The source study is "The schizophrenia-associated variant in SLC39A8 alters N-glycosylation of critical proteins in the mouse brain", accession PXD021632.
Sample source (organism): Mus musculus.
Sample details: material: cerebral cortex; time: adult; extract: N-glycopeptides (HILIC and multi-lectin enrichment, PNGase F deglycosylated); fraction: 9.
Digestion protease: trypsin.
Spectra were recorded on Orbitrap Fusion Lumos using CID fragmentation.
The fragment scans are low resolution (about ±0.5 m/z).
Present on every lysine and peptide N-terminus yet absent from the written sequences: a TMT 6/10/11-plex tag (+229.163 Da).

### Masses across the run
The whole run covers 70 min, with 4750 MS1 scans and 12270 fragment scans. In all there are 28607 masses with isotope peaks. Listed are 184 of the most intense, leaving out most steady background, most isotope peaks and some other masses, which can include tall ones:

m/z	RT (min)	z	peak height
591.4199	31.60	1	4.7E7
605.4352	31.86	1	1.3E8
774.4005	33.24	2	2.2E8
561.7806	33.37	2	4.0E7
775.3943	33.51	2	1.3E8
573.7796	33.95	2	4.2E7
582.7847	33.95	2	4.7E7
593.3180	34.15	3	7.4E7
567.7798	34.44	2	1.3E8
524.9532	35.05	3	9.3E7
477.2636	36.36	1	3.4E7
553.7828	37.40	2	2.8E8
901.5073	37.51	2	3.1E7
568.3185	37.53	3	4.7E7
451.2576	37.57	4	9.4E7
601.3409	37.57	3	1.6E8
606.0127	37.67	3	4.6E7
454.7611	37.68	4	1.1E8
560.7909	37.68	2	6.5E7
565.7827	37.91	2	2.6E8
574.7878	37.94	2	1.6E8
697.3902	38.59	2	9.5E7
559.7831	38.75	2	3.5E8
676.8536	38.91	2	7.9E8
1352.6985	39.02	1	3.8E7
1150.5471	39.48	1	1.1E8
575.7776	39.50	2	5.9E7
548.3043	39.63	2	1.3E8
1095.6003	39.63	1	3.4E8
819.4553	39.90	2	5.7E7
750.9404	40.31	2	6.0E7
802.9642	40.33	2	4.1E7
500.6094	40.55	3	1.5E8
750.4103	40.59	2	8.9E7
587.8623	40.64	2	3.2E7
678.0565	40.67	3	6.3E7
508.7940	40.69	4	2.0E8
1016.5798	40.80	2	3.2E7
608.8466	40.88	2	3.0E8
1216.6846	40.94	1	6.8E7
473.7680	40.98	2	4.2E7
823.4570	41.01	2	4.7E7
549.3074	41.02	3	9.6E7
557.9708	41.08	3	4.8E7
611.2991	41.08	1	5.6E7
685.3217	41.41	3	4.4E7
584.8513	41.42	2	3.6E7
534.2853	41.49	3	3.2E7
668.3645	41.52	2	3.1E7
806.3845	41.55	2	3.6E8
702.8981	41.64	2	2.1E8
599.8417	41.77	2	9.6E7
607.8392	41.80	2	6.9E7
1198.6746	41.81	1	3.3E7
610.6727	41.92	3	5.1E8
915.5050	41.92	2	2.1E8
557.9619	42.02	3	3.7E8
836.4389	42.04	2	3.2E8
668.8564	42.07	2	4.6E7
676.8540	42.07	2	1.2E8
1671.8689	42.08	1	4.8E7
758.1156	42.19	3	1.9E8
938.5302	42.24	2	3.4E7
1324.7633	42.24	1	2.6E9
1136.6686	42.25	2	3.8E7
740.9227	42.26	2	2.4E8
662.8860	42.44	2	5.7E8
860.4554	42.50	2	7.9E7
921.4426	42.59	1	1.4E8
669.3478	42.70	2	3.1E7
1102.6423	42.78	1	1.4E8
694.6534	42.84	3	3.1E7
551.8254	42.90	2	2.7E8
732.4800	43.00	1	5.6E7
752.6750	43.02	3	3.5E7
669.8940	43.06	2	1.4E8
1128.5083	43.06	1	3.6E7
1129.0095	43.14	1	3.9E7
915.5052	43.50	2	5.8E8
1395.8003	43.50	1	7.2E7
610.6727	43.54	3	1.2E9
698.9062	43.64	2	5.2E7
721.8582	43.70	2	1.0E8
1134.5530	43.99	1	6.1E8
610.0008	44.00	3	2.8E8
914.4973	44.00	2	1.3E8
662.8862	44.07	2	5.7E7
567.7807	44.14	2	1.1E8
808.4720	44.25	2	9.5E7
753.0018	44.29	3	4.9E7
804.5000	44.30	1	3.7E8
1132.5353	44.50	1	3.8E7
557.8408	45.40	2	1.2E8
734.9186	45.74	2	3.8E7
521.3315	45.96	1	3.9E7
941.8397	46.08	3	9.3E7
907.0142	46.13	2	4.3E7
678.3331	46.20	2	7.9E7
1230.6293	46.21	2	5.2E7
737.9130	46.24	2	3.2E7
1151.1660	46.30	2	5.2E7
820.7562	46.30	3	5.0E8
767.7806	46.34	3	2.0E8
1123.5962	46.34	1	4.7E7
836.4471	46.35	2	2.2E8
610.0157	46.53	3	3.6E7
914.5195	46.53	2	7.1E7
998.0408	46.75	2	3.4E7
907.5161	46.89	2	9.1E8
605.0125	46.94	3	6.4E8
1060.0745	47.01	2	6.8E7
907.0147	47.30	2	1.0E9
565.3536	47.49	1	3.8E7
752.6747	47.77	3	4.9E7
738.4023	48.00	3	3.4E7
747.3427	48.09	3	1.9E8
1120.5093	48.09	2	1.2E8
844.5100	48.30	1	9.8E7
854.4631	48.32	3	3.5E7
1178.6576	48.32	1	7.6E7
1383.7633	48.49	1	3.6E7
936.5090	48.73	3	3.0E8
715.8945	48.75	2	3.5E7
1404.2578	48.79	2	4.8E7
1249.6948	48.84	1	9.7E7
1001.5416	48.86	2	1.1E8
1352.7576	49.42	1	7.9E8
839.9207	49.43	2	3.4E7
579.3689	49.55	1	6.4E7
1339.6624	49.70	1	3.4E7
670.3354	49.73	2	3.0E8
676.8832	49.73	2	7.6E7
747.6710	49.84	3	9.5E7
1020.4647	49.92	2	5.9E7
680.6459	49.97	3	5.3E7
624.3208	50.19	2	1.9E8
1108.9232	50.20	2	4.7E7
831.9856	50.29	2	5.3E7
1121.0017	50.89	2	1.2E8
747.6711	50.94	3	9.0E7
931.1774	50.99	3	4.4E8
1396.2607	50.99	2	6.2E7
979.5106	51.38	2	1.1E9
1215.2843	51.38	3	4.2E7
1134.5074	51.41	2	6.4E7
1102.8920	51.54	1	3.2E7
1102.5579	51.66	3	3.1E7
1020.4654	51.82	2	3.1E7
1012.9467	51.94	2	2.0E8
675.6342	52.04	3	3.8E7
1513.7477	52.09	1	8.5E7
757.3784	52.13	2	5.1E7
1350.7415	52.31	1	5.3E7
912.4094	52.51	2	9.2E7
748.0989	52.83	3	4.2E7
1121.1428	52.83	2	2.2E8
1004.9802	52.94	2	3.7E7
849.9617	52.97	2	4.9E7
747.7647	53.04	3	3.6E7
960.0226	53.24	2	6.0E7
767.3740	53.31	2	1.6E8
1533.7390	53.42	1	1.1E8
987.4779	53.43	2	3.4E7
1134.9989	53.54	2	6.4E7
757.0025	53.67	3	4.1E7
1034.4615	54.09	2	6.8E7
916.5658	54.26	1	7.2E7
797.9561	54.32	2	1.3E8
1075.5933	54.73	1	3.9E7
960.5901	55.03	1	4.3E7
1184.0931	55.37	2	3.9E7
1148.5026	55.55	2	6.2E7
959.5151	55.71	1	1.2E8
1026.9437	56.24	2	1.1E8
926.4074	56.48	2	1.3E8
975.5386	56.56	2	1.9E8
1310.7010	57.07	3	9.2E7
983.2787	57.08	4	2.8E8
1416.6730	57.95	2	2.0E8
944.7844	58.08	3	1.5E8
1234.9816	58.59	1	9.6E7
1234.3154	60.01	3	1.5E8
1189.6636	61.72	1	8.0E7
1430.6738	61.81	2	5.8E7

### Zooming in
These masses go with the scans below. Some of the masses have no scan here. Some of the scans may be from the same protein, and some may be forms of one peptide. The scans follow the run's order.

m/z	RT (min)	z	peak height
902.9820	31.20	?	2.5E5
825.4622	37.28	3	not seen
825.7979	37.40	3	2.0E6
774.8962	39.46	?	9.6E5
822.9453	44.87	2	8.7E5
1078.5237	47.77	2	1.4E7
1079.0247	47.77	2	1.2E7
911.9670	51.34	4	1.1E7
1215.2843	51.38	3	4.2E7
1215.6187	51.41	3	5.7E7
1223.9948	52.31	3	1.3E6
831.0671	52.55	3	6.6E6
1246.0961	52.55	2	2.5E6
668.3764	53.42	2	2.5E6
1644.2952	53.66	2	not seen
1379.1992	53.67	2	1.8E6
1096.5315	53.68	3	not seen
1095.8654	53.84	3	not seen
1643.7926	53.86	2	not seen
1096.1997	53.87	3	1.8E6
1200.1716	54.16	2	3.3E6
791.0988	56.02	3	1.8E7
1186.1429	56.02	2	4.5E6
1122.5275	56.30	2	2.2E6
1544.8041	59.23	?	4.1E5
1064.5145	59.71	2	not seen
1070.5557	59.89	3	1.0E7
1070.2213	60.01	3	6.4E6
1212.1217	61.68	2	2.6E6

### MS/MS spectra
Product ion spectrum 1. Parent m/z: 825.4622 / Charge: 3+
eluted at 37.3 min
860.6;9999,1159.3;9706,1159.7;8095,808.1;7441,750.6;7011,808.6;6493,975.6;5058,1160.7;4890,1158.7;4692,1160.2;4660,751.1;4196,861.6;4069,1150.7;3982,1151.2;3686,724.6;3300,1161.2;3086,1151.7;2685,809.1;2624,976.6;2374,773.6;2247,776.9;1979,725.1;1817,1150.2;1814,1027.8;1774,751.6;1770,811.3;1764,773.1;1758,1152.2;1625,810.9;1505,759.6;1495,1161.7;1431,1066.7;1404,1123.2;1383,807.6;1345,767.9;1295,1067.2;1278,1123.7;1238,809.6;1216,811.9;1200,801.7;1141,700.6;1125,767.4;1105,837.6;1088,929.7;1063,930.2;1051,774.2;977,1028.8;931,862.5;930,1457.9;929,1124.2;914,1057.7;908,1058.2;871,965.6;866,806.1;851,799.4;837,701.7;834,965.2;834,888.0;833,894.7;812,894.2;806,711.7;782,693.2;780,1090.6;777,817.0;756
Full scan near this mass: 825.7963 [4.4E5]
Assignment: IKTPEKN(deam)DTAAAGQGER, probability 0.98
Fragment ions:
y9: 860.6
b8^2: 808.1
b7^2: 750.6
y10: 975.6
y9 isotope: 861.6
b16^2: 1150.7
y12^2: 724.6
y10 isotope: 976.6
a3: 773.6
b5: 1027.8
y8: 759.6
y16^2: 1066.7
b3: 801.7
b2: 700.6
y14^2: 837.6
b11^2: 929.7
b5 isotope: 1028.8
b14^2 or y16-H2O^2: 1057.7
b12^2: 965.2
y15^2: 888.0
b10^2: 894.2
y16^3: 711.7
b6^2: 693.2
y11: 1090.6

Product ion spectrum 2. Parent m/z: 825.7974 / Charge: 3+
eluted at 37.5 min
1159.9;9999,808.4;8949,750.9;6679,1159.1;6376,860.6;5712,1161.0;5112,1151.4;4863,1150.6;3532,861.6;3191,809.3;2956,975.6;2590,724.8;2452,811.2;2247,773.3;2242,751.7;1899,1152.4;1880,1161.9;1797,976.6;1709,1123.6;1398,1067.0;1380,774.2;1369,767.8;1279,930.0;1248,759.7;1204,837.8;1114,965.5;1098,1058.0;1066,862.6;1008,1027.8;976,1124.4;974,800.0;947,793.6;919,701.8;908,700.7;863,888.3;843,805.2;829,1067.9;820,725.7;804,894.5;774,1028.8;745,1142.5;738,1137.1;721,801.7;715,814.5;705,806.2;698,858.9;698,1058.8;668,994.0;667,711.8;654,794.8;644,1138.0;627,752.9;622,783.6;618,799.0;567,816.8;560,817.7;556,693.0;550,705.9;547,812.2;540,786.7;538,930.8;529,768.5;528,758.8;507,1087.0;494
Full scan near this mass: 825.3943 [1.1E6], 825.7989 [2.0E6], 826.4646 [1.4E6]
Assignment: IKTPEKN(deam)DTAAAGQGER as its M+1 isotope, probability 0.90
Fragment ions:
b8^2: 808.4
b7^2: 750.9
y9: 860.6
b16^2: 1150.6
y9 isotope: 861.6
y10: 975.6
y12^2 or b15^3: 724.8
y10 isotope: 976.6
y16^2: 1067.0
b11^2: 930.0
y14^2: 837.8
b12^2: 965.5
b5: 1027.8
b2: 700.7
y15^2: 888.3
b5 isotope: 1028.8
b3: 801.7

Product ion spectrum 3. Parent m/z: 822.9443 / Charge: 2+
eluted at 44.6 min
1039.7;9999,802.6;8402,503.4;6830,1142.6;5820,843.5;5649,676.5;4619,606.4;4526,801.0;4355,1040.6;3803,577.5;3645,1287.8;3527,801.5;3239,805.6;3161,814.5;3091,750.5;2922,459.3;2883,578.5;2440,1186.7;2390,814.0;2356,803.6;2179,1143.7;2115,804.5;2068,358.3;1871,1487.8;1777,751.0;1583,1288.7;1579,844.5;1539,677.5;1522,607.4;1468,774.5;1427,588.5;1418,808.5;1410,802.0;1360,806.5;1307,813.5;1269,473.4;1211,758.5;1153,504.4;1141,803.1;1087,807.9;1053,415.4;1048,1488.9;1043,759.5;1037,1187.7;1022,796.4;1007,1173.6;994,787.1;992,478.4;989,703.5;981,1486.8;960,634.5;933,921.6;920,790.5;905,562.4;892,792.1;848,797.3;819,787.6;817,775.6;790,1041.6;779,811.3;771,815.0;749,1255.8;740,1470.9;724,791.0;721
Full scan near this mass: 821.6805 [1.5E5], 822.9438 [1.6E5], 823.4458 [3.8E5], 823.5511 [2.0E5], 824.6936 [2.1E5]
Assignment: QTFPVPQN(deam)ISQR, probability 0.95
Fragment ions:
y9: 1039.7
b5: 802.6
y4: 503.4
b8: 1142.6
y7: 843.5
b3: 606.4
y9 isotope: 1040.6
y11: 1287.8
b2: 459.3
y10: 1186.7
prec-H2O^2: 814.0
b8 isotope: 1143.7
b1: 358.3
y11 isotope: 1288.7
y7 isotope: 844.5
b3 isotope: 607.4
a5: 774.5
b3-H2O: 588.5
y4 isotope: 504.4
y10 isotope: 1187.7
b4: 703.5
b9: 1255.8
b11: 1470.9

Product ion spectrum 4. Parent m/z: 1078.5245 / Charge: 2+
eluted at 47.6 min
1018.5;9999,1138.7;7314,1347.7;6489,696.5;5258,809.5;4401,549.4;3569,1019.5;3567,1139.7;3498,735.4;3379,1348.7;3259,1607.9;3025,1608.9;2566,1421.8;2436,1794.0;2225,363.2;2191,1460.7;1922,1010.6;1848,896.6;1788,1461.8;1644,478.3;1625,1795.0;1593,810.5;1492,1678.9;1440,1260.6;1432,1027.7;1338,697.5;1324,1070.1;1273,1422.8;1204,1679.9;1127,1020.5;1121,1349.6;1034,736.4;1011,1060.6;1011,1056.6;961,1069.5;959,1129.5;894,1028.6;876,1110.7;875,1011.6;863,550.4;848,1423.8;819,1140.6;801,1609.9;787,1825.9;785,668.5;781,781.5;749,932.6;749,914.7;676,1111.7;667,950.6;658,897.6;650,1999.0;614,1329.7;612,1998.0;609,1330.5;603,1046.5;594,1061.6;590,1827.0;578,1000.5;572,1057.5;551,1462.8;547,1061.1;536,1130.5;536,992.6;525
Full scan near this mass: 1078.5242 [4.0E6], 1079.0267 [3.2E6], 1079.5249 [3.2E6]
Assignment: none found

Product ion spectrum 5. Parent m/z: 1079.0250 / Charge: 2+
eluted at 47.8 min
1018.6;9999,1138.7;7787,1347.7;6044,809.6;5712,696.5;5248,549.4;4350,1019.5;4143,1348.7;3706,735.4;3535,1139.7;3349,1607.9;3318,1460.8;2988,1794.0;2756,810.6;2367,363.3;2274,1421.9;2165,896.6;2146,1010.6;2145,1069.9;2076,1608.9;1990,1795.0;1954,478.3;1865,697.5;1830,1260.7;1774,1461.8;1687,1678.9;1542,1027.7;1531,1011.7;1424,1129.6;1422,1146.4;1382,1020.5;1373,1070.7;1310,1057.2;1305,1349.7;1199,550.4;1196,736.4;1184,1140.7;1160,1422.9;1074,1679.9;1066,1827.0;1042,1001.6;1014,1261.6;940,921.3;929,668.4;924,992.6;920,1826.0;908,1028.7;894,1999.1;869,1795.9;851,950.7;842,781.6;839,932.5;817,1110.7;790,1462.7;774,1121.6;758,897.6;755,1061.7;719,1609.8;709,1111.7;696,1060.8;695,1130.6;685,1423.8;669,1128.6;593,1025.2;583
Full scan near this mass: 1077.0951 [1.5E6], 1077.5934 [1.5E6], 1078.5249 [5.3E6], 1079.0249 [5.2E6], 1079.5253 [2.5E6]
Assignment: TFAFISNQPGEGEAN(deam)STR as its M+1 isotope, probability 0.90
Fragment ions:
y10: 1018.6
b8: 1138.7
y13: 1347.7
b5: 809.6
b4: 696.5
y5 or b3: 549.4
y10 isotope: 1019.5
y13 isotope: 1348.7
y7: 735.4
b8 isotope: 1139.7
y15 or b13: 1607.9
y14: 1460.8
b15: 1794.0
b5 isotope: 810.6
y3: 363.3
b11: 1421.9
b6: 896.6
b7: 1010.6
prec-H2O^2: 1069.9
b15 isotope: 1795.0
y4 or b2: 478.3
b4 isotope: 697.5
y12: 1260.7
b14 or y16: 1678.9
b7 isotope: 1011.7
y11-NH3: 1129.6
y7 isotope: 736.4
b11 isotope: 1422.9
y17 isotope: 1827.0
y10-NH3: 1001.6
y12 isotope: 1261.6
a4: 668.4
b7-H2O: 992.6
y17: 1826.0
a5: 781.6
a8: 1110.7
b8-NH3: 1121.6
b6 isotope: 897.6
y11-NH3 isotope: 1130.6
y11-H2O: 1128.6

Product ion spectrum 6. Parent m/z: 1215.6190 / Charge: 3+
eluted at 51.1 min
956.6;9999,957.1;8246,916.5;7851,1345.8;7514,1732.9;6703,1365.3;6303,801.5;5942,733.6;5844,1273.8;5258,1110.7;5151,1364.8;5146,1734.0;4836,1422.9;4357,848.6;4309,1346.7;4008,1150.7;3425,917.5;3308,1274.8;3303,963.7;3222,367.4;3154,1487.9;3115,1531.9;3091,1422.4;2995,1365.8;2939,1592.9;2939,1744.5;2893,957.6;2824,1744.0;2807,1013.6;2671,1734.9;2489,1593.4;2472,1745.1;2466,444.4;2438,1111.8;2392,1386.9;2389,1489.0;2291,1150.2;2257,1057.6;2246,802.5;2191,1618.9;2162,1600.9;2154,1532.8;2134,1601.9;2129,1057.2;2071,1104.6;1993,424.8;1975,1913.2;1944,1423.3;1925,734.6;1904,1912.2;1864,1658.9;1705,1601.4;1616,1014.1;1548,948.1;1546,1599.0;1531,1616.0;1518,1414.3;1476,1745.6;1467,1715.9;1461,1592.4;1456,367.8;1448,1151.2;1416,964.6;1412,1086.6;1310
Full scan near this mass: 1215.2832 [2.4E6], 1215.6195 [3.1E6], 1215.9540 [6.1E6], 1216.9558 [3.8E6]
Assignment: VDQNDN(deam)TSLQWSNPAQQTLYFDDKK as its M+1 isotope, probability 0.80 or VDQNDN(deam)TSLQWSN(deam)PAQQTLYFDDKK, probability 0.05
Fragment ions (first sequence):
y12^2: 956.6
b6: 916.5
b10: 1345.8
b13: 1732.9
b5: 801.5
y2: 733.6
y6: 1273.8
y5: 1110.7
y19^2: 1364.8
b13 isotope: 1734.0
y3: 848.6
b10 isotope: 1346.7
b6 isotope: 917.5
y6 isotope: 1274.8
y4: 963.7
y2^2: 367.4
y8: 1487.9
b11: 1531.9
y20^2: 1422.4
y10: 1744.0
y13^2: 1013.6
b2: 444.4
y5 isotope: 1111.8
y7: 1386.9
y8 isotope: 1489.0
y15^2: 1150.2
b5 isotope: 802.5
b12: 1618.9
y23^2: 1600.9
b11 isotope: 1532.8
y14^2: 1057.2
b8: 1104.6
y3^2: 424.8
y12 isotope: 1913.2
y2 isotope: 734.6
y12: 1912.2
y9-NH3: 1599.0
y9: 1616.0
b13-NH3: 1715.9
y4 isotope: 964.6
b8-H2O: 1086.6

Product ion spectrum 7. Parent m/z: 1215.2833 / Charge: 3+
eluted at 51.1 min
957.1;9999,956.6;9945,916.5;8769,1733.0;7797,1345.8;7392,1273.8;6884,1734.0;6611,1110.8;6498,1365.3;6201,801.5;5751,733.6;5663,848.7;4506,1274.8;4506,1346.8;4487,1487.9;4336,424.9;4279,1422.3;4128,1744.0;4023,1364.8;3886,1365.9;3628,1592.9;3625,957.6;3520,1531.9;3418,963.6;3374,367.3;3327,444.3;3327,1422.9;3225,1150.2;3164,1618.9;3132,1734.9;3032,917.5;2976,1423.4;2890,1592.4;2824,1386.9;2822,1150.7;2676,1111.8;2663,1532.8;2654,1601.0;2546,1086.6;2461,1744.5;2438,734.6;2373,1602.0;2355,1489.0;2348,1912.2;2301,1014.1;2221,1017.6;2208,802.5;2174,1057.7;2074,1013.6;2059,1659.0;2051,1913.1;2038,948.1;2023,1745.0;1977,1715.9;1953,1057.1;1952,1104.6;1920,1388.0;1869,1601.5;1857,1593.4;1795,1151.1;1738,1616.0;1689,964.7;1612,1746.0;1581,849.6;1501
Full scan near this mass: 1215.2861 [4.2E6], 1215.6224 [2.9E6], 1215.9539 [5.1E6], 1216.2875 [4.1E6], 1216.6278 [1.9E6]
Assignment: VDQNDN(deam)TSLQWSNPAQQTLYFDDKK, probability 0.90 or VDQN(deam)DNTSLQWSNPAQQTLYFDDKK, probability 0.05
Fragment ions (first sequence):
y12^2: 956.6
b6: 916.5
b13: 1733.0
b10: 1345.8
y6: 1273.8
b13 isotope: 1734.0
y5: 1110.8
b5: 801.5
y2: 733.6
y3: 848.7
y6 isotope: 1274.8
b10 isotope: 1346.8
y8: 1487.9
y3^2: 424.9
y20^2: 1422.3
y10: 1744.0
y19^2: 1364.8
b11: 1531.9
y4: 963.6
y2^2: 367.3
b2: 444.3
y15^2: 1150.2
b12: 1618.9
b6 isotope: 917.5
y7: 1386.9
y5 isotope: 1111.8
b11 isotope: 1532.8
y23^2: 1601.0
b8-H2O: 1086.6
y2 isotope: 734.6
y8 isotope: 1489.0
y12: 1912.2
b7: 1017.6
b5 isotope: 802.5
y13^2: 1013.6
y12 isotope: 1913.1
b13-NH3: 1715.9
y14^2: 1057.1
b8: 1104.6
y7 isotope: 1388.0
y9: 1616.0
y4 isotope: 964.7
y3 isotope: 849.6

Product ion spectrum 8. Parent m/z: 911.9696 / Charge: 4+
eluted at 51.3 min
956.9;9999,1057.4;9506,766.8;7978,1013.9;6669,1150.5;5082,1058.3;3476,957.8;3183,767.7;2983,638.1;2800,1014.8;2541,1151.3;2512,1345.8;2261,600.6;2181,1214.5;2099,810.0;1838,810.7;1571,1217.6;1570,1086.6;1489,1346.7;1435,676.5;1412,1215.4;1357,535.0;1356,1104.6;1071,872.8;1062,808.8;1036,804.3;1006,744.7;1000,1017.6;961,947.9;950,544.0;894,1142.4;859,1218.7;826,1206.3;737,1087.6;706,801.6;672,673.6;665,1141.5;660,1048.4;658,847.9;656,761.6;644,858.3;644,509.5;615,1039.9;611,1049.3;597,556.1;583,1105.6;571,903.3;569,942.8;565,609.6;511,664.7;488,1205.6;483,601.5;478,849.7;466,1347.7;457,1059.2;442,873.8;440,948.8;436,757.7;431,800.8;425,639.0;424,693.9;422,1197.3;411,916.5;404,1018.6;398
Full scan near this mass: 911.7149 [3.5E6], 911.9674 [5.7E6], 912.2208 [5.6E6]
Assignment: VDQNDN(deam)TSLQWSNPAQQTLYFDDKK as its M+1 isotope, probability 0.65 or VDQNDN(deam)TSLQWSNPAQQ(deam)TLYFDDKK, probability 0.10
Fragment ions (first sequence):
y12^2: 956.9
y14^2: 1057.4
y13^2: 1013.9
y15^2: 1150.5
b10: 1345.8
y16^2: 1214.5
b12^2 or y16^3: 810.0
b9: 1217.6
b8-H2O: 1086.6
b10 isotope: 1346.7
y13^3: 676.5
b8: 1104.6
y10^2: 872.8
y9^2: 808.8
y8^2: 744.7
b7: 1017.6
b9 isotope: 1218.7
b8 isotope: 1105.6
y7^2: 693.9
b6: 916.5
b7 isotope: 1018.6

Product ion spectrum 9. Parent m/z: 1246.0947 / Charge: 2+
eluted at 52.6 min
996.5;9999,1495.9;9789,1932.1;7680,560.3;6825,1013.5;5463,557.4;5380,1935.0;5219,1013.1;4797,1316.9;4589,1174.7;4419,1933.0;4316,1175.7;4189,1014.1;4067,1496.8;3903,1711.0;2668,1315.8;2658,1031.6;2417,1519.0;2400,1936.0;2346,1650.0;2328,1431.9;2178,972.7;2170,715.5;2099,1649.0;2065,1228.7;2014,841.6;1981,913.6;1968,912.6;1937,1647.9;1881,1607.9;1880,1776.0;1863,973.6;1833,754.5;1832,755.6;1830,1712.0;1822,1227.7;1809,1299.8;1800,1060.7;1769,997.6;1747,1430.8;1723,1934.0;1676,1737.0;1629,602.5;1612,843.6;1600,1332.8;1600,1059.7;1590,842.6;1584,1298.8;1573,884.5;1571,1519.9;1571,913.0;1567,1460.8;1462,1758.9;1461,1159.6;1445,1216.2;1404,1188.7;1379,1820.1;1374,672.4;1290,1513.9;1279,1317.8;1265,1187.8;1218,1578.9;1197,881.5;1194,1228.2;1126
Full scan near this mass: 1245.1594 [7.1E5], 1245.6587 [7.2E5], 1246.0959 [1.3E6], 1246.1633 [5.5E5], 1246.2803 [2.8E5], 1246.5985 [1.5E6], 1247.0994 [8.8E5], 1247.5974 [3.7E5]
Assignment: NTDGTYN(deam)YTSLFLVN(deam)SSAHR, probability 0.90
Fragment ions:
b7: 996.5
y13: 1495.9
y17: 1932.1
b3: 560.3
y9-H2O: 1013.5
y5: 557.4
b15: 1935.0
y17 isotope: 1933.0
y13 isotope: 1496.8
y9: 1031.6
b15 isotope: 1936.0
b12: 1607.9
b7 isotope: 997.6
y12: 1332.8
y8: 884.5
b11: 1460.8
b8: 1159.6
b14: 1820.1
y6: 672.4
b6: 881.5

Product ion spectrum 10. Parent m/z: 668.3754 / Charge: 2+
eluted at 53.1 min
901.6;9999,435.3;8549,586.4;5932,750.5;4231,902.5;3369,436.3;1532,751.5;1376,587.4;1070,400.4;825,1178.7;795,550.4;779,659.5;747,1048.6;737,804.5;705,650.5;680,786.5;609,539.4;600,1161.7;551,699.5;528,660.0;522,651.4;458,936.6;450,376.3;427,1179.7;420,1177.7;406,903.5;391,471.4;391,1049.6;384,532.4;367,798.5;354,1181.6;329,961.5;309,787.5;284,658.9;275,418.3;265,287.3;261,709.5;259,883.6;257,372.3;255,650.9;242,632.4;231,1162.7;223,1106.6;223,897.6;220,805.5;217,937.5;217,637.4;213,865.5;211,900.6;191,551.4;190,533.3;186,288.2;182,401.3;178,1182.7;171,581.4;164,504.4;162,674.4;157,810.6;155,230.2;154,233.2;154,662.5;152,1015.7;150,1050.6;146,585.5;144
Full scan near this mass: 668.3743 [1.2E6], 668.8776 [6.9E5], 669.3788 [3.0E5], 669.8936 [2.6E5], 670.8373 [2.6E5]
Assignment: GIAN(deam)LSN(deam)FIR, probability 0.99
Fragment ions:
b7: 901.6
y3: 435.3
b4: 586.4
y6: 750.5
b7 isotope: 902.5
y3 isotope: 436.3
y6 isotope: 751.5
b4 isotope: 587.4
b2: 400.4
y4: 550.4
prec-H2O^2: 659.5
b8: 1048.6
b6: 786.5
b9: 1161.7
b5: 699.5
y8: 936.6
b3: 471.4
y4-H2O: 532.4
b6 isotope: 787.5
y3-NH3: 418.3
b1: 287.3
b7-H2O: 883.6
a2: 372.3
b9 isotope: 1162.7
y8 isotope: 937.5
y5: 637.4
y7: 865.5
y4 isotope: 551.4
b2 isotope: 401.3

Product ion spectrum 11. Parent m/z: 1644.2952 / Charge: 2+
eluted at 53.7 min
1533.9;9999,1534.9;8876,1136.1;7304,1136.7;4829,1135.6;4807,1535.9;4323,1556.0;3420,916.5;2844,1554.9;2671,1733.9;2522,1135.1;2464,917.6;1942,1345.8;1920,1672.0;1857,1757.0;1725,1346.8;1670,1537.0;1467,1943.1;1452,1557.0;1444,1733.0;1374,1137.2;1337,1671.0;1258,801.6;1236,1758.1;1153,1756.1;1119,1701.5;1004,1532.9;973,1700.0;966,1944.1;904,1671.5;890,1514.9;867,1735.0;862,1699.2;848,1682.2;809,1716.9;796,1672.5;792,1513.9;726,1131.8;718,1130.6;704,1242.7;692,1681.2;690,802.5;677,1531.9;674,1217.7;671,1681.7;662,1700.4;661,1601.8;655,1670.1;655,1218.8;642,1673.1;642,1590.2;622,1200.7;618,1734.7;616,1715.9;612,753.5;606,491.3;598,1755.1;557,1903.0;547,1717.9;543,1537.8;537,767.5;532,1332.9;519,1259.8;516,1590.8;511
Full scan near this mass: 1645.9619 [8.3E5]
Assignment: VDQN(deam)DNTSLQWSN(deam)PAQQTLYFDDK, probability 0.20 or VDQNDN(deam)TSLQWSN(deam)PAQQTLYFDDK, probability 0.20 or VDQN(deam)DNTSLQWSNPAQQ(deam)TLYFDDK, probability 0.10 or VDQNDN(deam)TSLQWSNPAQQ(deam)TLYFDDK, probability 0.10
Fragment ions (first sequence):
y17^2: 1136.1
b6 or y5: 916.5
y11: 1554.9
b13: 1733.9
b10: 1345.8
y13: 1757.0
b10 isotope: 1346.8
y14: 1943.1
y13 isotope: 1758.1
y14 isotope: 1944.1
b11-NH3: 1514.9
b13-NH3: 1716.9
b11-H2O: 1513.9
y7: 1130.6
b5: 802.5
b11: 1531.9
b9: 1217.7
b12-NH3: 1601.8
y12: 1670.1
b9 isotope: 1218.8
b9-NH3: 1200.7
b13-H2O: 1715.9
y4: 753.5
y2: 491.3
b13-NH3 isotope: 1717.9

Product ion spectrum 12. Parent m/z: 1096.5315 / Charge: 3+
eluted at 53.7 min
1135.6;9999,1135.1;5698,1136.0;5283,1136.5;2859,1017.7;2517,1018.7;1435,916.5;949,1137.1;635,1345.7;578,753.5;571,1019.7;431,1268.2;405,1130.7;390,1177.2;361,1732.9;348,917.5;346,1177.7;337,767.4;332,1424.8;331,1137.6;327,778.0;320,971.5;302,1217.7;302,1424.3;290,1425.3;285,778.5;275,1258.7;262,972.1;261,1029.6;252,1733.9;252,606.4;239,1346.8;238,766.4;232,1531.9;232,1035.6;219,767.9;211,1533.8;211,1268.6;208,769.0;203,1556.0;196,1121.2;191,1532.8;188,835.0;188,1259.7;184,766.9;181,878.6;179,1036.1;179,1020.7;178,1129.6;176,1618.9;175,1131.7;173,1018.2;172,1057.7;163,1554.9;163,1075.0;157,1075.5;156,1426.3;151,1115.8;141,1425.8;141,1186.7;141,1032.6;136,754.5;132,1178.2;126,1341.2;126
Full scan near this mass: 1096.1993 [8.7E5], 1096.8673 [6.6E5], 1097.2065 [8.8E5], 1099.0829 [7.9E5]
Assignment: VDQNDN(deam)TSLQWSNPAQQTLYFDDK as its M+1 isotope, probability 0.65 or VDQ(deam)NDNTSLQWSNPAQQTLYFDDK as its M+1 isotope, probability 0.20
Fragment ions (first sequence):
y17^2: 1135.6
b7: 1017.7
y5 or b6: 916.5
b10: 1345.7
y4: 753.5
y7: 1130.7
b13: 1732.9
y11^2: 778.0
y14^2: 971.5
b9: 1217.7
y8: 1258.7
y6: 1029.6
b13 isotope: 1733.9
y3: 606.4
b10 isotope: 1346.8
b11: 1531.9
y15^2: 1035.6
b11 isotope: 1532.8
y8 isotope: 1259.7
b12: 1618.9
y7 isotope: 1131.7
y4 isotope: 754.5

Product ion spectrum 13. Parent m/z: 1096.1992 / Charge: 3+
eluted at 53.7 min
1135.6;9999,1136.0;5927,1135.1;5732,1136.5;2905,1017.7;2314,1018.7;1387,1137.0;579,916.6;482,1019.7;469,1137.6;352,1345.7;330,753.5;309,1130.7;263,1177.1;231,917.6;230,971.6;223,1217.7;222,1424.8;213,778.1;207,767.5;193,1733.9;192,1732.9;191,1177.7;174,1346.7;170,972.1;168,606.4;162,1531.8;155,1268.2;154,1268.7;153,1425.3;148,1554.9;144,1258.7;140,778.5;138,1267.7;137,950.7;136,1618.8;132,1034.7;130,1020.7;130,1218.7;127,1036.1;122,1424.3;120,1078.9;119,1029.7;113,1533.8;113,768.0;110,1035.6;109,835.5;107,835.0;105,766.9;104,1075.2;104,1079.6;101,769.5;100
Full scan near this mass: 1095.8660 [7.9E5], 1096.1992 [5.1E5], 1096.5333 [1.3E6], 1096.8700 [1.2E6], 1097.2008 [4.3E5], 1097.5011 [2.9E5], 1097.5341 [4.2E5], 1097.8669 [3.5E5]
Assignment: VDQN(deam)DNTSLQWSNPAQQTLYFDDK, probability 0.40 or VDQNDN(deam)TSLQWSNPAQQTLYFDDK, probability 0.35 or VDQ(deam)NDNTSLQWSNPAQQTLYFDDK, probability 0.15
Fragment ions (first sequence):
y17^2: 1135.6
b7: 1017.7
b7 isotope: 1018.7
b10: 1345.7
y4: 753.5
y7: 1130.7
y14^2: 971.6
b9: 1217.7
y11^2: 778.1
b13 isotope: 1733.9
b13: 1732.9
b10 isotope: 1346.7
b12: 1618.8
b9 isotope: 1218.7

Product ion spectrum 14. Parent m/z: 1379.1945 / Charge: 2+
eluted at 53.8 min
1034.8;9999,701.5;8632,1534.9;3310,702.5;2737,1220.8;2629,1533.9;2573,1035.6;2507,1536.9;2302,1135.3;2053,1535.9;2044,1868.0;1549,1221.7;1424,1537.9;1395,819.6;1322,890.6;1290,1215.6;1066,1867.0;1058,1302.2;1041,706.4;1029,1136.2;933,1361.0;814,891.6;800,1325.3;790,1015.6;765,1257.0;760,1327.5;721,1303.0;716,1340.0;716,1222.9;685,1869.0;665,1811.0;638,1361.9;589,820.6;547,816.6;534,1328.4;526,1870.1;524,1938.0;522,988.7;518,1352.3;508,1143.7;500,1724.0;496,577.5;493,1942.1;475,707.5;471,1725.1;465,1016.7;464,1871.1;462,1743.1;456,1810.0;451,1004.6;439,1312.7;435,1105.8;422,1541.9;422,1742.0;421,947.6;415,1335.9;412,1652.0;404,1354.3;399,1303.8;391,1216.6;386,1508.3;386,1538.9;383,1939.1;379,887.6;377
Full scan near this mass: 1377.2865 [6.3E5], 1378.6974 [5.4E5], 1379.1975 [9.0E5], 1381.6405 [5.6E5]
Assignment: ALYELAGGTN(deam)FSSSIQADPQTVTR as its M+1 isotope, probability 0.90
Fragment ions:
y6: 701.5
y6 isotope: 702.5
b10: 1220.8
y14: 1536.9
b10 isotope: 1221.7
y14 isotope: 1537.9
b5: 819.6
b6: 890.6
y11: 1215.6
y18: 1867.0
b4: 706.4
b6 isotope: 891.6
y9: 1015.6
b5 isotope: 820.6
y7: 816.6
y19: 1938.0
b15-H2O: 1724.0
b3: 577.5
b4 isotope: 707.5
y9 isotope: 1016.7
b15 isotope: 1743.1
y17: 1810.0
b8: 1004.6
b9: 1105.8
b13: 1541.9
b15: 1742.0
b7: 947.6
y15: 1652.0
y11 isotope: 1216.6
y19 isotope: 1939.1
y8: 887.6

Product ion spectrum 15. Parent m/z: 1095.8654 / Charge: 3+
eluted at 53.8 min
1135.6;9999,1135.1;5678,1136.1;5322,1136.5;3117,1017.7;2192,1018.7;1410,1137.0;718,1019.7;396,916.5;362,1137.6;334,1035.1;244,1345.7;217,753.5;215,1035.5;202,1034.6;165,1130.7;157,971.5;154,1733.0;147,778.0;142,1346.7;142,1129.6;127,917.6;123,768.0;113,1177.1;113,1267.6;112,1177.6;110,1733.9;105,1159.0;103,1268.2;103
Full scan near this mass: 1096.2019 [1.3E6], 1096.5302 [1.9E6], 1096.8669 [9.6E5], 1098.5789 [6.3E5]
Assignment: VDQNDNTSLQWSNPAQQTLYFDDK, probability 0.90
Fragment ions:
y17^2: 1135.6
y5: 916.5
y4: 753.5
y15^2: 1035.5
y5 isotope: 917.6

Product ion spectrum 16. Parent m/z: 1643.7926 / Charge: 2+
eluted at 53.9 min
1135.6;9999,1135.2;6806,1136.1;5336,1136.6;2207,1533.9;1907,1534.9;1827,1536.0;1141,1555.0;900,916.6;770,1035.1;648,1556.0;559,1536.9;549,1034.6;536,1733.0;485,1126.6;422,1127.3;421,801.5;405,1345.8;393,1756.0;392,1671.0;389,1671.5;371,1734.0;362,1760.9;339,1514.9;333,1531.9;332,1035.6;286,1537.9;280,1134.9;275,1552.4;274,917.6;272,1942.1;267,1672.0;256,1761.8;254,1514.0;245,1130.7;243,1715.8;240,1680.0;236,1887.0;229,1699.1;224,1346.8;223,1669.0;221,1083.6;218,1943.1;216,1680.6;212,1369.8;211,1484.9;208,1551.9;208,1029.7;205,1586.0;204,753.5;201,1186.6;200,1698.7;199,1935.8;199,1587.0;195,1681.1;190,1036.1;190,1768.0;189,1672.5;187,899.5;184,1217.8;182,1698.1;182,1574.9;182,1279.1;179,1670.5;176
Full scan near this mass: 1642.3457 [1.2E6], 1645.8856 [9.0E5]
Compared with scan 7, the neutral mass is about 357.26 Da lighter. Shared peaks include that scan's b5, b10, b11 and b13. Moved by the same mass: that scan's y5 to 753.5 (y4 here), y7 to 1029.7 (y6 here), y8 to 1130.7 (y7 here), y12 to 1555.0 (y11 here).
Assignment: VDQNDN(deam)TSLQWSNPAQQTLYFDDK, probability 0.55 or VDQNDNTSLQ(deam)WSNPAQQTLYFDDK, probability 0.10 or VDQN(deam)DNTSLQWSNPAQQTLYFDDK, probability 0.10
Fragment ions (first sequence):
y17^2: 1135.6
y11: 1555.0
y11 isotope: 1556.0
b13: 1733.0
b5: 801.5
b10: 1345.8
y13: 1756.0
b13 isotope: 1734.0
b11-NH3: 1514.9
b11: 1531.9
y14: 1942.1
b11-H2O: 1514.0
y7: 1130.7
b13-NH3: 1715.8
b10 isotope: 1346.8
y12: 1669.0
y14 isotope: 1943.1
y9-NH3: 1369.8
y6: 1029.7
y4: 753.5

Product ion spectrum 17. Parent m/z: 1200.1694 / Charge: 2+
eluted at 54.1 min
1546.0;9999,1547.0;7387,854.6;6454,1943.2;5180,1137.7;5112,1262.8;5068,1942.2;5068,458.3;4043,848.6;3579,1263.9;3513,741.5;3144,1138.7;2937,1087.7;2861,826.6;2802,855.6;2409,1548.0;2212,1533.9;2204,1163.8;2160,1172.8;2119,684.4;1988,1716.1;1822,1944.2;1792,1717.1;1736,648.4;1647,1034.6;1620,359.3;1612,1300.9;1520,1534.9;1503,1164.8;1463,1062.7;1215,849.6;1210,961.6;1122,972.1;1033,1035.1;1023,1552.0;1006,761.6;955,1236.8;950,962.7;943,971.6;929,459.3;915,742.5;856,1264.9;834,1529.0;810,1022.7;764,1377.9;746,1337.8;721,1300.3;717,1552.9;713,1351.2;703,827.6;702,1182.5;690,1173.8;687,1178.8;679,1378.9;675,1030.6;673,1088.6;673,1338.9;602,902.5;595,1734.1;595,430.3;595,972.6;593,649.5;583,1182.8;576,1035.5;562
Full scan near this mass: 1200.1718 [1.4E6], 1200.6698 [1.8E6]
Assignment: EVPEGLPAN(deam)VTTLSLSANK, probability 0.99
Fragment ions:
y13: 1546.0
y13 isotope: 1547.0
b6: 854.6
y17 isotope: 1943.2
b9: 1137.7
y10: 1262.8
y17: 1942.2
b2: 458.3
y6: 848.6
y10 isotope: 1263.9
b5: 741.5
b9 isotope: 1138.7
a6: 826.6
b6 isotope: 855.6
b13-H2O: 1533.9
y9: 1163.8
b4: 684.4
y15: 1716.1
y15 isotope: 1717.1
y4: 648.4
b1: 359.3
y9 isotope: 1164.8
y8: 1062.7
y6 isotope: 849.6
y7: 961.6
b13: 1552.0
y5: 761.6
b10: 1236.8
y17^2: 971.6
b2 isotope: 459.3
b5 isotope: 742.5
y13-NH3: 1529.0
b8: 1022.7
y11: 1377.9
b11: 1337.8
b13 isotope: 1552.9
y11 isotope: 1378.9
b11 isotope: 1338.9
b15-H2O: 1734.1
a2: 430.3
y4 isotope: 649.5

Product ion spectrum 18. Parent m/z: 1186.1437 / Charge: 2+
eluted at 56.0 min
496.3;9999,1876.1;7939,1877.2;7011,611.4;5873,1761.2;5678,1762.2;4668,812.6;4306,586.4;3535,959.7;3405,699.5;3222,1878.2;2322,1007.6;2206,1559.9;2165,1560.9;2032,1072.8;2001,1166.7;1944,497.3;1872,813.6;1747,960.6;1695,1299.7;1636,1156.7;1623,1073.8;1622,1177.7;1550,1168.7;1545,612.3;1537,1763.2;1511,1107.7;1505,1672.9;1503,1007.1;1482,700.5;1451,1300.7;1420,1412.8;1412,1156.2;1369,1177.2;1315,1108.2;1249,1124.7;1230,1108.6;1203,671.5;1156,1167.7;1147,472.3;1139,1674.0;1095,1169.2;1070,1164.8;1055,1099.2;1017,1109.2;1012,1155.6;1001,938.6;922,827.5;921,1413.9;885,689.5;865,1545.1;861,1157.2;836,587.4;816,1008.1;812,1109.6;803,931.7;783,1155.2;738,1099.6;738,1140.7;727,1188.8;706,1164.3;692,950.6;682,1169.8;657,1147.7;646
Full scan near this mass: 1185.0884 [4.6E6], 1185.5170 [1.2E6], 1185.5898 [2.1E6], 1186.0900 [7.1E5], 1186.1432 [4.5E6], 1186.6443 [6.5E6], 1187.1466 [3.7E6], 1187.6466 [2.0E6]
Assignment: ELNILFLN(deam)KTDN(deam)GTYR, probability 0.95
Fragment ions:
y4: 496.3
b12: 1876.1
b12 isotope: 1877.2
y5: 611.4
b11: 1761.2
b11 isotope: 1762.2
b5: 812.6
b3: 586.4
b6: 959.7
b4: 699.5
y11: 1559.9
y11 isotope: 1560.9
b7: 1072.8
y8-H2O: 1166.7
y4 isotope: 497.3
b5 isotope: 813.6
b6 isotope: 960.6
y9: 1299.7
b7 isotope: 1073.8
y5 isotope: 612.3
y12: 1672.9
y15^2: 1007.1
b4 isotope: 700.5
y9 isotope: 1300.7
y10: 1412.8
prec-H2O^2: 1177.2
a4: 671.5
b2: 472.3
y12 isotope: 1674.0
b15^2: 1099.2
b12^2: 938.6
y7: 827.5
y10 isotope: 1413.9
b9: 1545.1
b3 isotope: 587.4
a6: 931.7
y14^2: 950.6

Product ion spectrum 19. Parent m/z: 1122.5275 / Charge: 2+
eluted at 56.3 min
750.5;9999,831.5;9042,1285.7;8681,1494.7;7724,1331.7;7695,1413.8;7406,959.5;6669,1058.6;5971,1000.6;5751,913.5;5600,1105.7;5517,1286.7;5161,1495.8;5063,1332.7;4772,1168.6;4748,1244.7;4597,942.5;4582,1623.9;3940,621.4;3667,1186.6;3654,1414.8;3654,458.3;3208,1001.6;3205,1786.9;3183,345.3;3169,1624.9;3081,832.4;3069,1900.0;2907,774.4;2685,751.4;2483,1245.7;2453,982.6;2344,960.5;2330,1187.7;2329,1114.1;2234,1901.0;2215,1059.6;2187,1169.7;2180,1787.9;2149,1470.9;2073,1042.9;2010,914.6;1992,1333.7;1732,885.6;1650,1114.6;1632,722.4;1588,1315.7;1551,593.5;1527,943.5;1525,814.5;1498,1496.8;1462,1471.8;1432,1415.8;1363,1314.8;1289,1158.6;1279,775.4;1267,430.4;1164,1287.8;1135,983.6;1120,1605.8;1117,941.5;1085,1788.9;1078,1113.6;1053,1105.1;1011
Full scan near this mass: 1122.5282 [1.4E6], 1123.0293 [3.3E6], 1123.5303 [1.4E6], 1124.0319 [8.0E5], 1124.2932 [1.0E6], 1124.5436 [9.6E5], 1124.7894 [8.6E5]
Assignment: DLYEYSWVQGPWNSN(deam)R, probability 0.55 or DLYEYSWVQGPWN(deam)SNR, probability 0.35
Fragment ions (first sequence):
b4: 750.5
y7: 831.5
b8: 1285.7
y12: 1494.7
y11: 1331.7
b9: 1413.8
y8: 959.5
y9: 1058.6
b6: 1000.6
b5: 913.5
b8 isotope: 1286.7
y12 isotope: 1495.8
y11 isotope: 1332.7
b7-H2O: 1168.6
y10: 1244.7
y8-NH3: 942.5
y13: 1623.9
b3: 621.4
b7: 1186.6
b9 isotope: 1414.8
b2: 458.3
b6 isotope: 1001.6
y14: 1786.9
b1: 345.3
y13 isotope: 1624.9
y7 isotope: 832.4
y15: 1900.0
y6: 774.4
b4 isotope: 751.4
y10 isotope: 1245.7
b6-H2O: 982.6
y8 isotope: 960.5
b7 isotope: 1187.7
y15 isotope: 1901.0
y9 isotope: 1059.6
b7-H2O isotope: 1169.7
y14 isotope: 1787.9
b10: 1470.9
b5 isotope: 914.6
a5: 885.6
a4: 722.4
a3: 593.5
y8-NH3 isotope: 943.5
y7-NH3: 814.5
b10 isotope: 1471.8
y11-NH3: 1314.8
a7: 1158.6
y6 isotope: 775.4
a2: 430.4
b6-H2O isotope: 983.6
y13-H2O: 1605.8
y8-H2O or y15-H2O^2: 941.5
prec-H2O^2: 1113.6

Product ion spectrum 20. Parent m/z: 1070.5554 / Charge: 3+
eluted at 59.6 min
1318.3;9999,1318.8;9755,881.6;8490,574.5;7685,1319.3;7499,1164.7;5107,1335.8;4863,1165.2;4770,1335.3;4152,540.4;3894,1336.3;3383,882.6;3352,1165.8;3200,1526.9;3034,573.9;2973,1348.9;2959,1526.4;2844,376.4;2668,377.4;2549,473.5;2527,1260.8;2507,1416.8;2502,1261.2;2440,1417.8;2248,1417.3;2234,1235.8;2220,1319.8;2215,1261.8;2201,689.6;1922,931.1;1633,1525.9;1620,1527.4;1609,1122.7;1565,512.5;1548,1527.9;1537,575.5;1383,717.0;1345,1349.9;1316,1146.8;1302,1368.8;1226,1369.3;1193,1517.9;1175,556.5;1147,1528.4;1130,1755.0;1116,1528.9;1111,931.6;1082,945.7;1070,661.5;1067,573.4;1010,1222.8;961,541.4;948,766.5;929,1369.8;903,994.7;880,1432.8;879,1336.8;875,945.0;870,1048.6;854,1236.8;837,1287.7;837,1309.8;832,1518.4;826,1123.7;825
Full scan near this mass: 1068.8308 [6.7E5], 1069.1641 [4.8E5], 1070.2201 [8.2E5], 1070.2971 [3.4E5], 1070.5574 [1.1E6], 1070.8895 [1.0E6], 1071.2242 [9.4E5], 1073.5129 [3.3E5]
Assignment: FYPEDLQLIWLENGNVSRN(deam)DTPK as its M+2 isotope, probability 0.75 or FYPEDLQLIWLENGN(deam)VSRNDTPK as its M+2 isotope, probability 0.10 or FYPEDLQLIWLEN(deam)GNVSRNDTPK as its M+2 isotope, probability 0.05
Fragment ions (first sequence):
b5: 881.6
y3: 574.5
b2: 540.4
b5 isotope: 882.6
y8^2: 573.9
b9: 1348.9
y1: 376.4
y2: 473.5
y9: 1260.8
b8: 1235.8
y4: 689.6
b7: 1122.7
a2: 512.5
y3 isotope: 575.5
b9 isotope: 1349.9
y8: 1146.8
b10-NH3: 1517.9
y3-H2O: 556.5
b2 isotope: 541.4
b4: 766.5
b6: 994.7
y22^3: 945.0
b8 isotope: 1236.8
b7 isotope: 1123.7

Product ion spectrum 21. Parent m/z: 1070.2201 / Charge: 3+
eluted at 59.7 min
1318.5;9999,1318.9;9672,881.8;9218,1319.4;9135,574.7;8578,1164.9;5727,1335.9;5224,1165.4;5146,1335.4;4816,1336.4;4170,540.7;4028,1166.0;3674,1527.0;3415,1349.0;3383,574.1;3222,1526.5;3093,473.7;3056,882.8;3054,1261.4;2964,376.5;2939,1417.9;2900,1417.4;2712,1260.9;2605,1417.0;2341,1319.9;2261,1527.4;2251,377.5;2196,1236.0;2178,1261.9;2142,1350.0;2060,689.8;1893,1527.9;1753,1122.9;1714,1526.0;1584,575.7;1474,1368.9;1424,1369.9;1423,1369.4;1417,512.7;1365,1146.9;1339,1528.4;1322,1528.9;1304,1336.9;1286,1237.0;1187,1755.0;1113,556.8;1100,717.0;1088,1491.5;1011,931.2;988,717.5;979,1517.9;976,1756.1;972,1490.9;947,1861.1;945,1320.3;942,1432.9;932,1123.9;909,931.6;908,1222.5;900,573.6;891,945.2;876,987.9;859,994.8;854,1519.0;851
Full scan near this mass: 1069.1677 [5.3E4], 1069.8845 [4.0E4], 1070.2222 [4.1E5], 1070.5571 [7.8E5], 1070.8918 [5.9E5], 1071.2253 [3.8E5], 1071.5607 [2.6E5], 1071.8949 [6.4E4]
Assignment: FYPEDLQLIWLEN(deam)GNVSRN(deam)DTPK, probability 0.50 or FYPEDLQLIWLENGN(deam)VSRN(deam)DTPK, probability 0.35 or FYPEDLQLIWLEN(deam)GN(deam)VSRNDTPK, probability 0.10
Fragment ions (first sequence):
b20^2: 1318.5
b5: 881.8
y3: 574.7
y18^2: 1164.9
y21^2: 1335.4
b2: 540.7
b9: 1349.0
y8^2: 574.1
y2: 473.7
b5 isotope: 882.8
y1: 376.5
y9: 1260.9
y22^2: 1417.0
b8: 1236.0
b9 isotope: 1350.0
y4: 689.8
b7: 1122.9
y3 isotope: 575.7
b21^2: 1368.9
a2: 512.7
y8: 1146.9
b8 isotope: 1237.0
y3-H2O: 556.8
y11^2: 717.0
y14^2: 931.2
y14: 1861.1
y11: 1432.9
b7 isotope: 1123.9
y19^2: 1222.5
y22^3: 945.2
y15^2: 987.9
b6: 994.8

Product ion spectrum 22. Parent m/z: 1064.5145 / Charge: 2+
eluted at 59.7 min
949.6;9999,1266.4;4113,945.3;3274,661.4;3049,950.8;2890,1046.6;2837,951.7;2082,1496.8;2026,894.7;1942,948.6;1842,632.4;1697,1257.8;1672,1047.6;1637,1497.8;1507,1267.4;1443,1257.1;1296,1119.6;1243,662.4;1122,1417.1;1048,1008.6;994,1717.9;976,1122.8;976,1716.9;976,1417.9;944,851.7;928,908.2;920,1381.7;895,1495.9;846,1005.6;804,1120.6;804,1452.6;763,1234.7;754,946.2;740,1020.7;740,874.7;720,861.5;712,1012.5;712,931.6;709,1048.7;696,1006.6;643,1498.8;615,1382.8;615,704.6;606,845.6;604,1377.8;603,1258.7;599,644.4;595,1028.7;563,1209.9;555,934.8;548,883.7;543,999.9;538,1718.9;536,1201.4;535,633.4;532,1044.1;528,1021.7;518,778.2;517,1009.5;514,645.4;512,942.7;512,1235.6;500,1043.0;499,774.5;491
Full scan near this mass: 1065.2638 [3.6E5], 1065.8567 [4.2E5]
Assignment: no peptide assigned

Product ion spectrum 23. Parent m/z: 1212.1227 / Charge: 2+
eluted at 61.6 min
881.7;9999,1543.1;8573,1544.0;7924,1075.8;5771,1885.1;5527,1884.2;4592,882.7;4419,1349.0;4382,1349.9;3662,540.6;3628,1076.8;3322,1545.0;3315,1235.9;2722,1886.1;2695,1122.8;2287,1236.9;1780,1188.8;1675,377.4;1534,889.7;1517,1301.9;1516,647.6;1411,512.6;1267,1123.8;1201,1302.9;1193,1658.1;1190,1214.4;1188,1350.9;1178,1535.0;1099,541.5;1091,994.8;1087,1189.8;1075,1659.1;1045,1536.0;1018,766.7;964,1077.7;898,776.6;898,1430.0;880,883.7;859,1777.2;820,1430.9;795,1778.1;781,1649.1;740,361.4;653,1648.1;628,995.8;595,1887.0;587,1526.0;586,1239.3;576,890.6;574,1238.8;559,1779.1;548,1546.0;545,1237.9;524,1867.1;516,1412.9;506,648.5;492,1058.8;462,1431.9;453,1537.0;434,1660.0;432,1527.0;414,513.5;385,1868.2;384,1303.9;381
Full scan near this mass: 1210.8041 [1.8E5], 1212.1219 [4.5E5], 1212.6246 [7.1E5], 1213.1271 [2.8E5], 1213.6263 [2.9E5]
Assignment: FYPEDLQLIWLEN(deam)GNVSR, probability 0.60 or FYPEDLQLIWLENGN(deam)VSR, probability 0.35
Fragment ions (first sequence):
b5: 881.7
y13: 1543.1
y13 isotope: 1544.0
y9: 1075.8
y16 isotope: 1885.1
y16: 1884.2
b5 isotope: 882.7
b9: 1349.0
b9 isotope: 1349.9
b2: 540.6
y9 isotope: 1076.8
b8: 1235.9
b7: 1122.8
b8 isotope: 1236.9
y10: 1188.8
b1: 377.4
y8: 889.7
y11: 1301.9
y6: 647.6
a2: 512.6
b7 isotope: 1123.8
y11 isotope: 1302.9
y14: 1658.1
b10: 1535.0
b2 isotope: 541.5
b6: 994.8
y10 isotope: 1189.8
y14 isotope: 1659.1
b10 isotope: 1536.0
b4: 766.7
y7: 776.6
y12: 1430.0
b12: 1777.2
y12 isotope: 1430.9
b12 isotope: 1778.1
b11 isotope: 1649.1
y3: 361.4
b11: 1648.1
b6 isotope: 995.8
y13-NH3: 1526.0
y8 isotope: 890.6
y16-NH3: 1867.1
y12-NH3: 1412.9
y6 isotope: 648.5
y9-NH3: 1058.8
y13-NH3 isotope: 1527.0
y16-NH3 isotope: 1868.2

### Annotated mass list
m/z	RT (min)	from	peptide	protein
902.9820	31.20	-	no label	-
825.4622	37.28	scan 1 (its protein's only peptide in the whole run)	IKTPEKN(deam)DTAAAGQGER	Itgav (rests on one peptide)
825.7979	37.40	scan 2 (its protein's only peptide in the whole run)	IKTPEKN(deam)DTAAAGQGER as its M+1 isotope	Itgav (rests on one peptide)
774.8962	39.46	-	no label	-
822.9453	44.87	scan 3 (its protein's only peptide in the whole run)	QTFPVPQN(deam)ISQR	Grid2 (rests on one peptide)
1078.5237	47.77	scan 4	no label	-
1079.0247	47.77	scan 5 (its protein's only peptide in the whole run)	TFAFISNQPGEGEAN(deam)STR as its M+1 isotope	Lingo1 (rests on one peptide)
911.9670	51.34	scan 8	VDQNDN(deam)TSLQWSNPAQQTLYFDDKK as its M+1 isotope (uncertain)	Cadm2, if the peptide is right
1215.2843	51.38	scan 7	VDQNDN(deam)TSLQWSNPAQQTLYFDDKK (site uncertain)	Cadm2
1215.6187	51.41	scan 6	VDQNDN(deam)TSLQWSNPAQQTLYFDDKK as its M+1 isotope (modification uncertain)	Cadm2
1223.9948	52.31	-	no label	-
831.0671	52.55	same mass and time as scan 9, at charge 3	NTDGTYN(deam)YTSLFLVN(deam)SSAHR	Sirpa
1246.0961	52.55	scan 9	NTDGTYN(deam)YTSLFLVN(deam)SSAHR	Sirpa
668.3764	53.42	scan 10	GIAN(deam)LSN(deam)FIR	Sirpa
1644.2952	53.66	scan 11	VDQN(deam)DNTSLQWSN(deam)PAQQTLYFDDK (only a guess)	Cadm2, if the peptide is right
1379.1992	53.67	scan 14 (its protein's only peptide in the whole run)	ALYELAGGTN(deam)FSSSIQADPQTVTR as its M+1 isotope	Ncstn (rests on one peptide)
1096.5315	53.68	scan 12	VDQNDN(deam)TSLQWSNPAQQTLYFDDK as its M+1 isotope (uncertain)	Cadm2
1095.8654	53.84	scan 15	VDQNDNTSLQWSNPAQQTLYFDDK	Cadm2
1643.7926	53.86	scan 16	VDQNDN(deam)TSLQWSNPAQQTLYFDDK (uncertain)	Cadm2, if the peptide is right
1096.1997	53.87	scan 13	VDQN(deam)DNTSLQWSNPAQQTLYFDDK (site uncertain)	Cadm2
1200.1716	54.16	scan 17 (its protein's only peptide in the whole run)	EVPEGLPAN(deam)VTTLSLSANK	Islr2 (rests on one peptide)
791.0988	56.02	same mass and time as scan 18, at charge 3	ELNILFLN(deam)KTDN(deam)GTYR	Cadm2
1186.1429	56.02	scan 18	ELNILFLN(deam)KTDN(deam)GTYR	Cadm2
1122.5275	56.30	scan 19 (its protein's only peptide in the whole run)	DLYEYSWVQGPWNSN(deam)R (site uncertain)	Ncstn (rests on one peptide)
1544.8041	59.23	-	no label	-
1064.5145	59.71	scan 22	no label	-
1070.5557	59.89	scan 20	FYPEDLQLIWLENGNVSRN(deam)DTPK as its M+2 isotope (uncertain)	Sirpa
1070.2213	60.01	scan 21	FYPEDLQLIWLEN(deam)GNVSRN(deam)DTPK (site uncertain)	Sirpa
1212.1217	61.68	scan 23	FYPEDLQLIWLEN(deam)GNVSR (site uncertain)	Sirpa

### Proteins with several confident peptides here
- Scans 6, 7, 12, 13, 15 and 18: 3 peptides of Cell adhesion molecule 2 (Cadm2, Q8BLQ9). These scans cover residues 46-70 and 280-295 of its 435 residues. Scans 8, 11 and 16 may belong here too.
- Scans 9, 10, 20, 21 and 23: 4 peptides of Tyrosine-protein phosphatase non-receptor type substrate 1 (Sirpa, P97797). These scans cover residues 243-252, 279-301 and 306-325 of its 513 residues.
- Scans 14 and 19: 2 peptides of Nicastrin (Ncstn, P57716). These scans cover residues 496-519 and 597-612 of its 708 residues.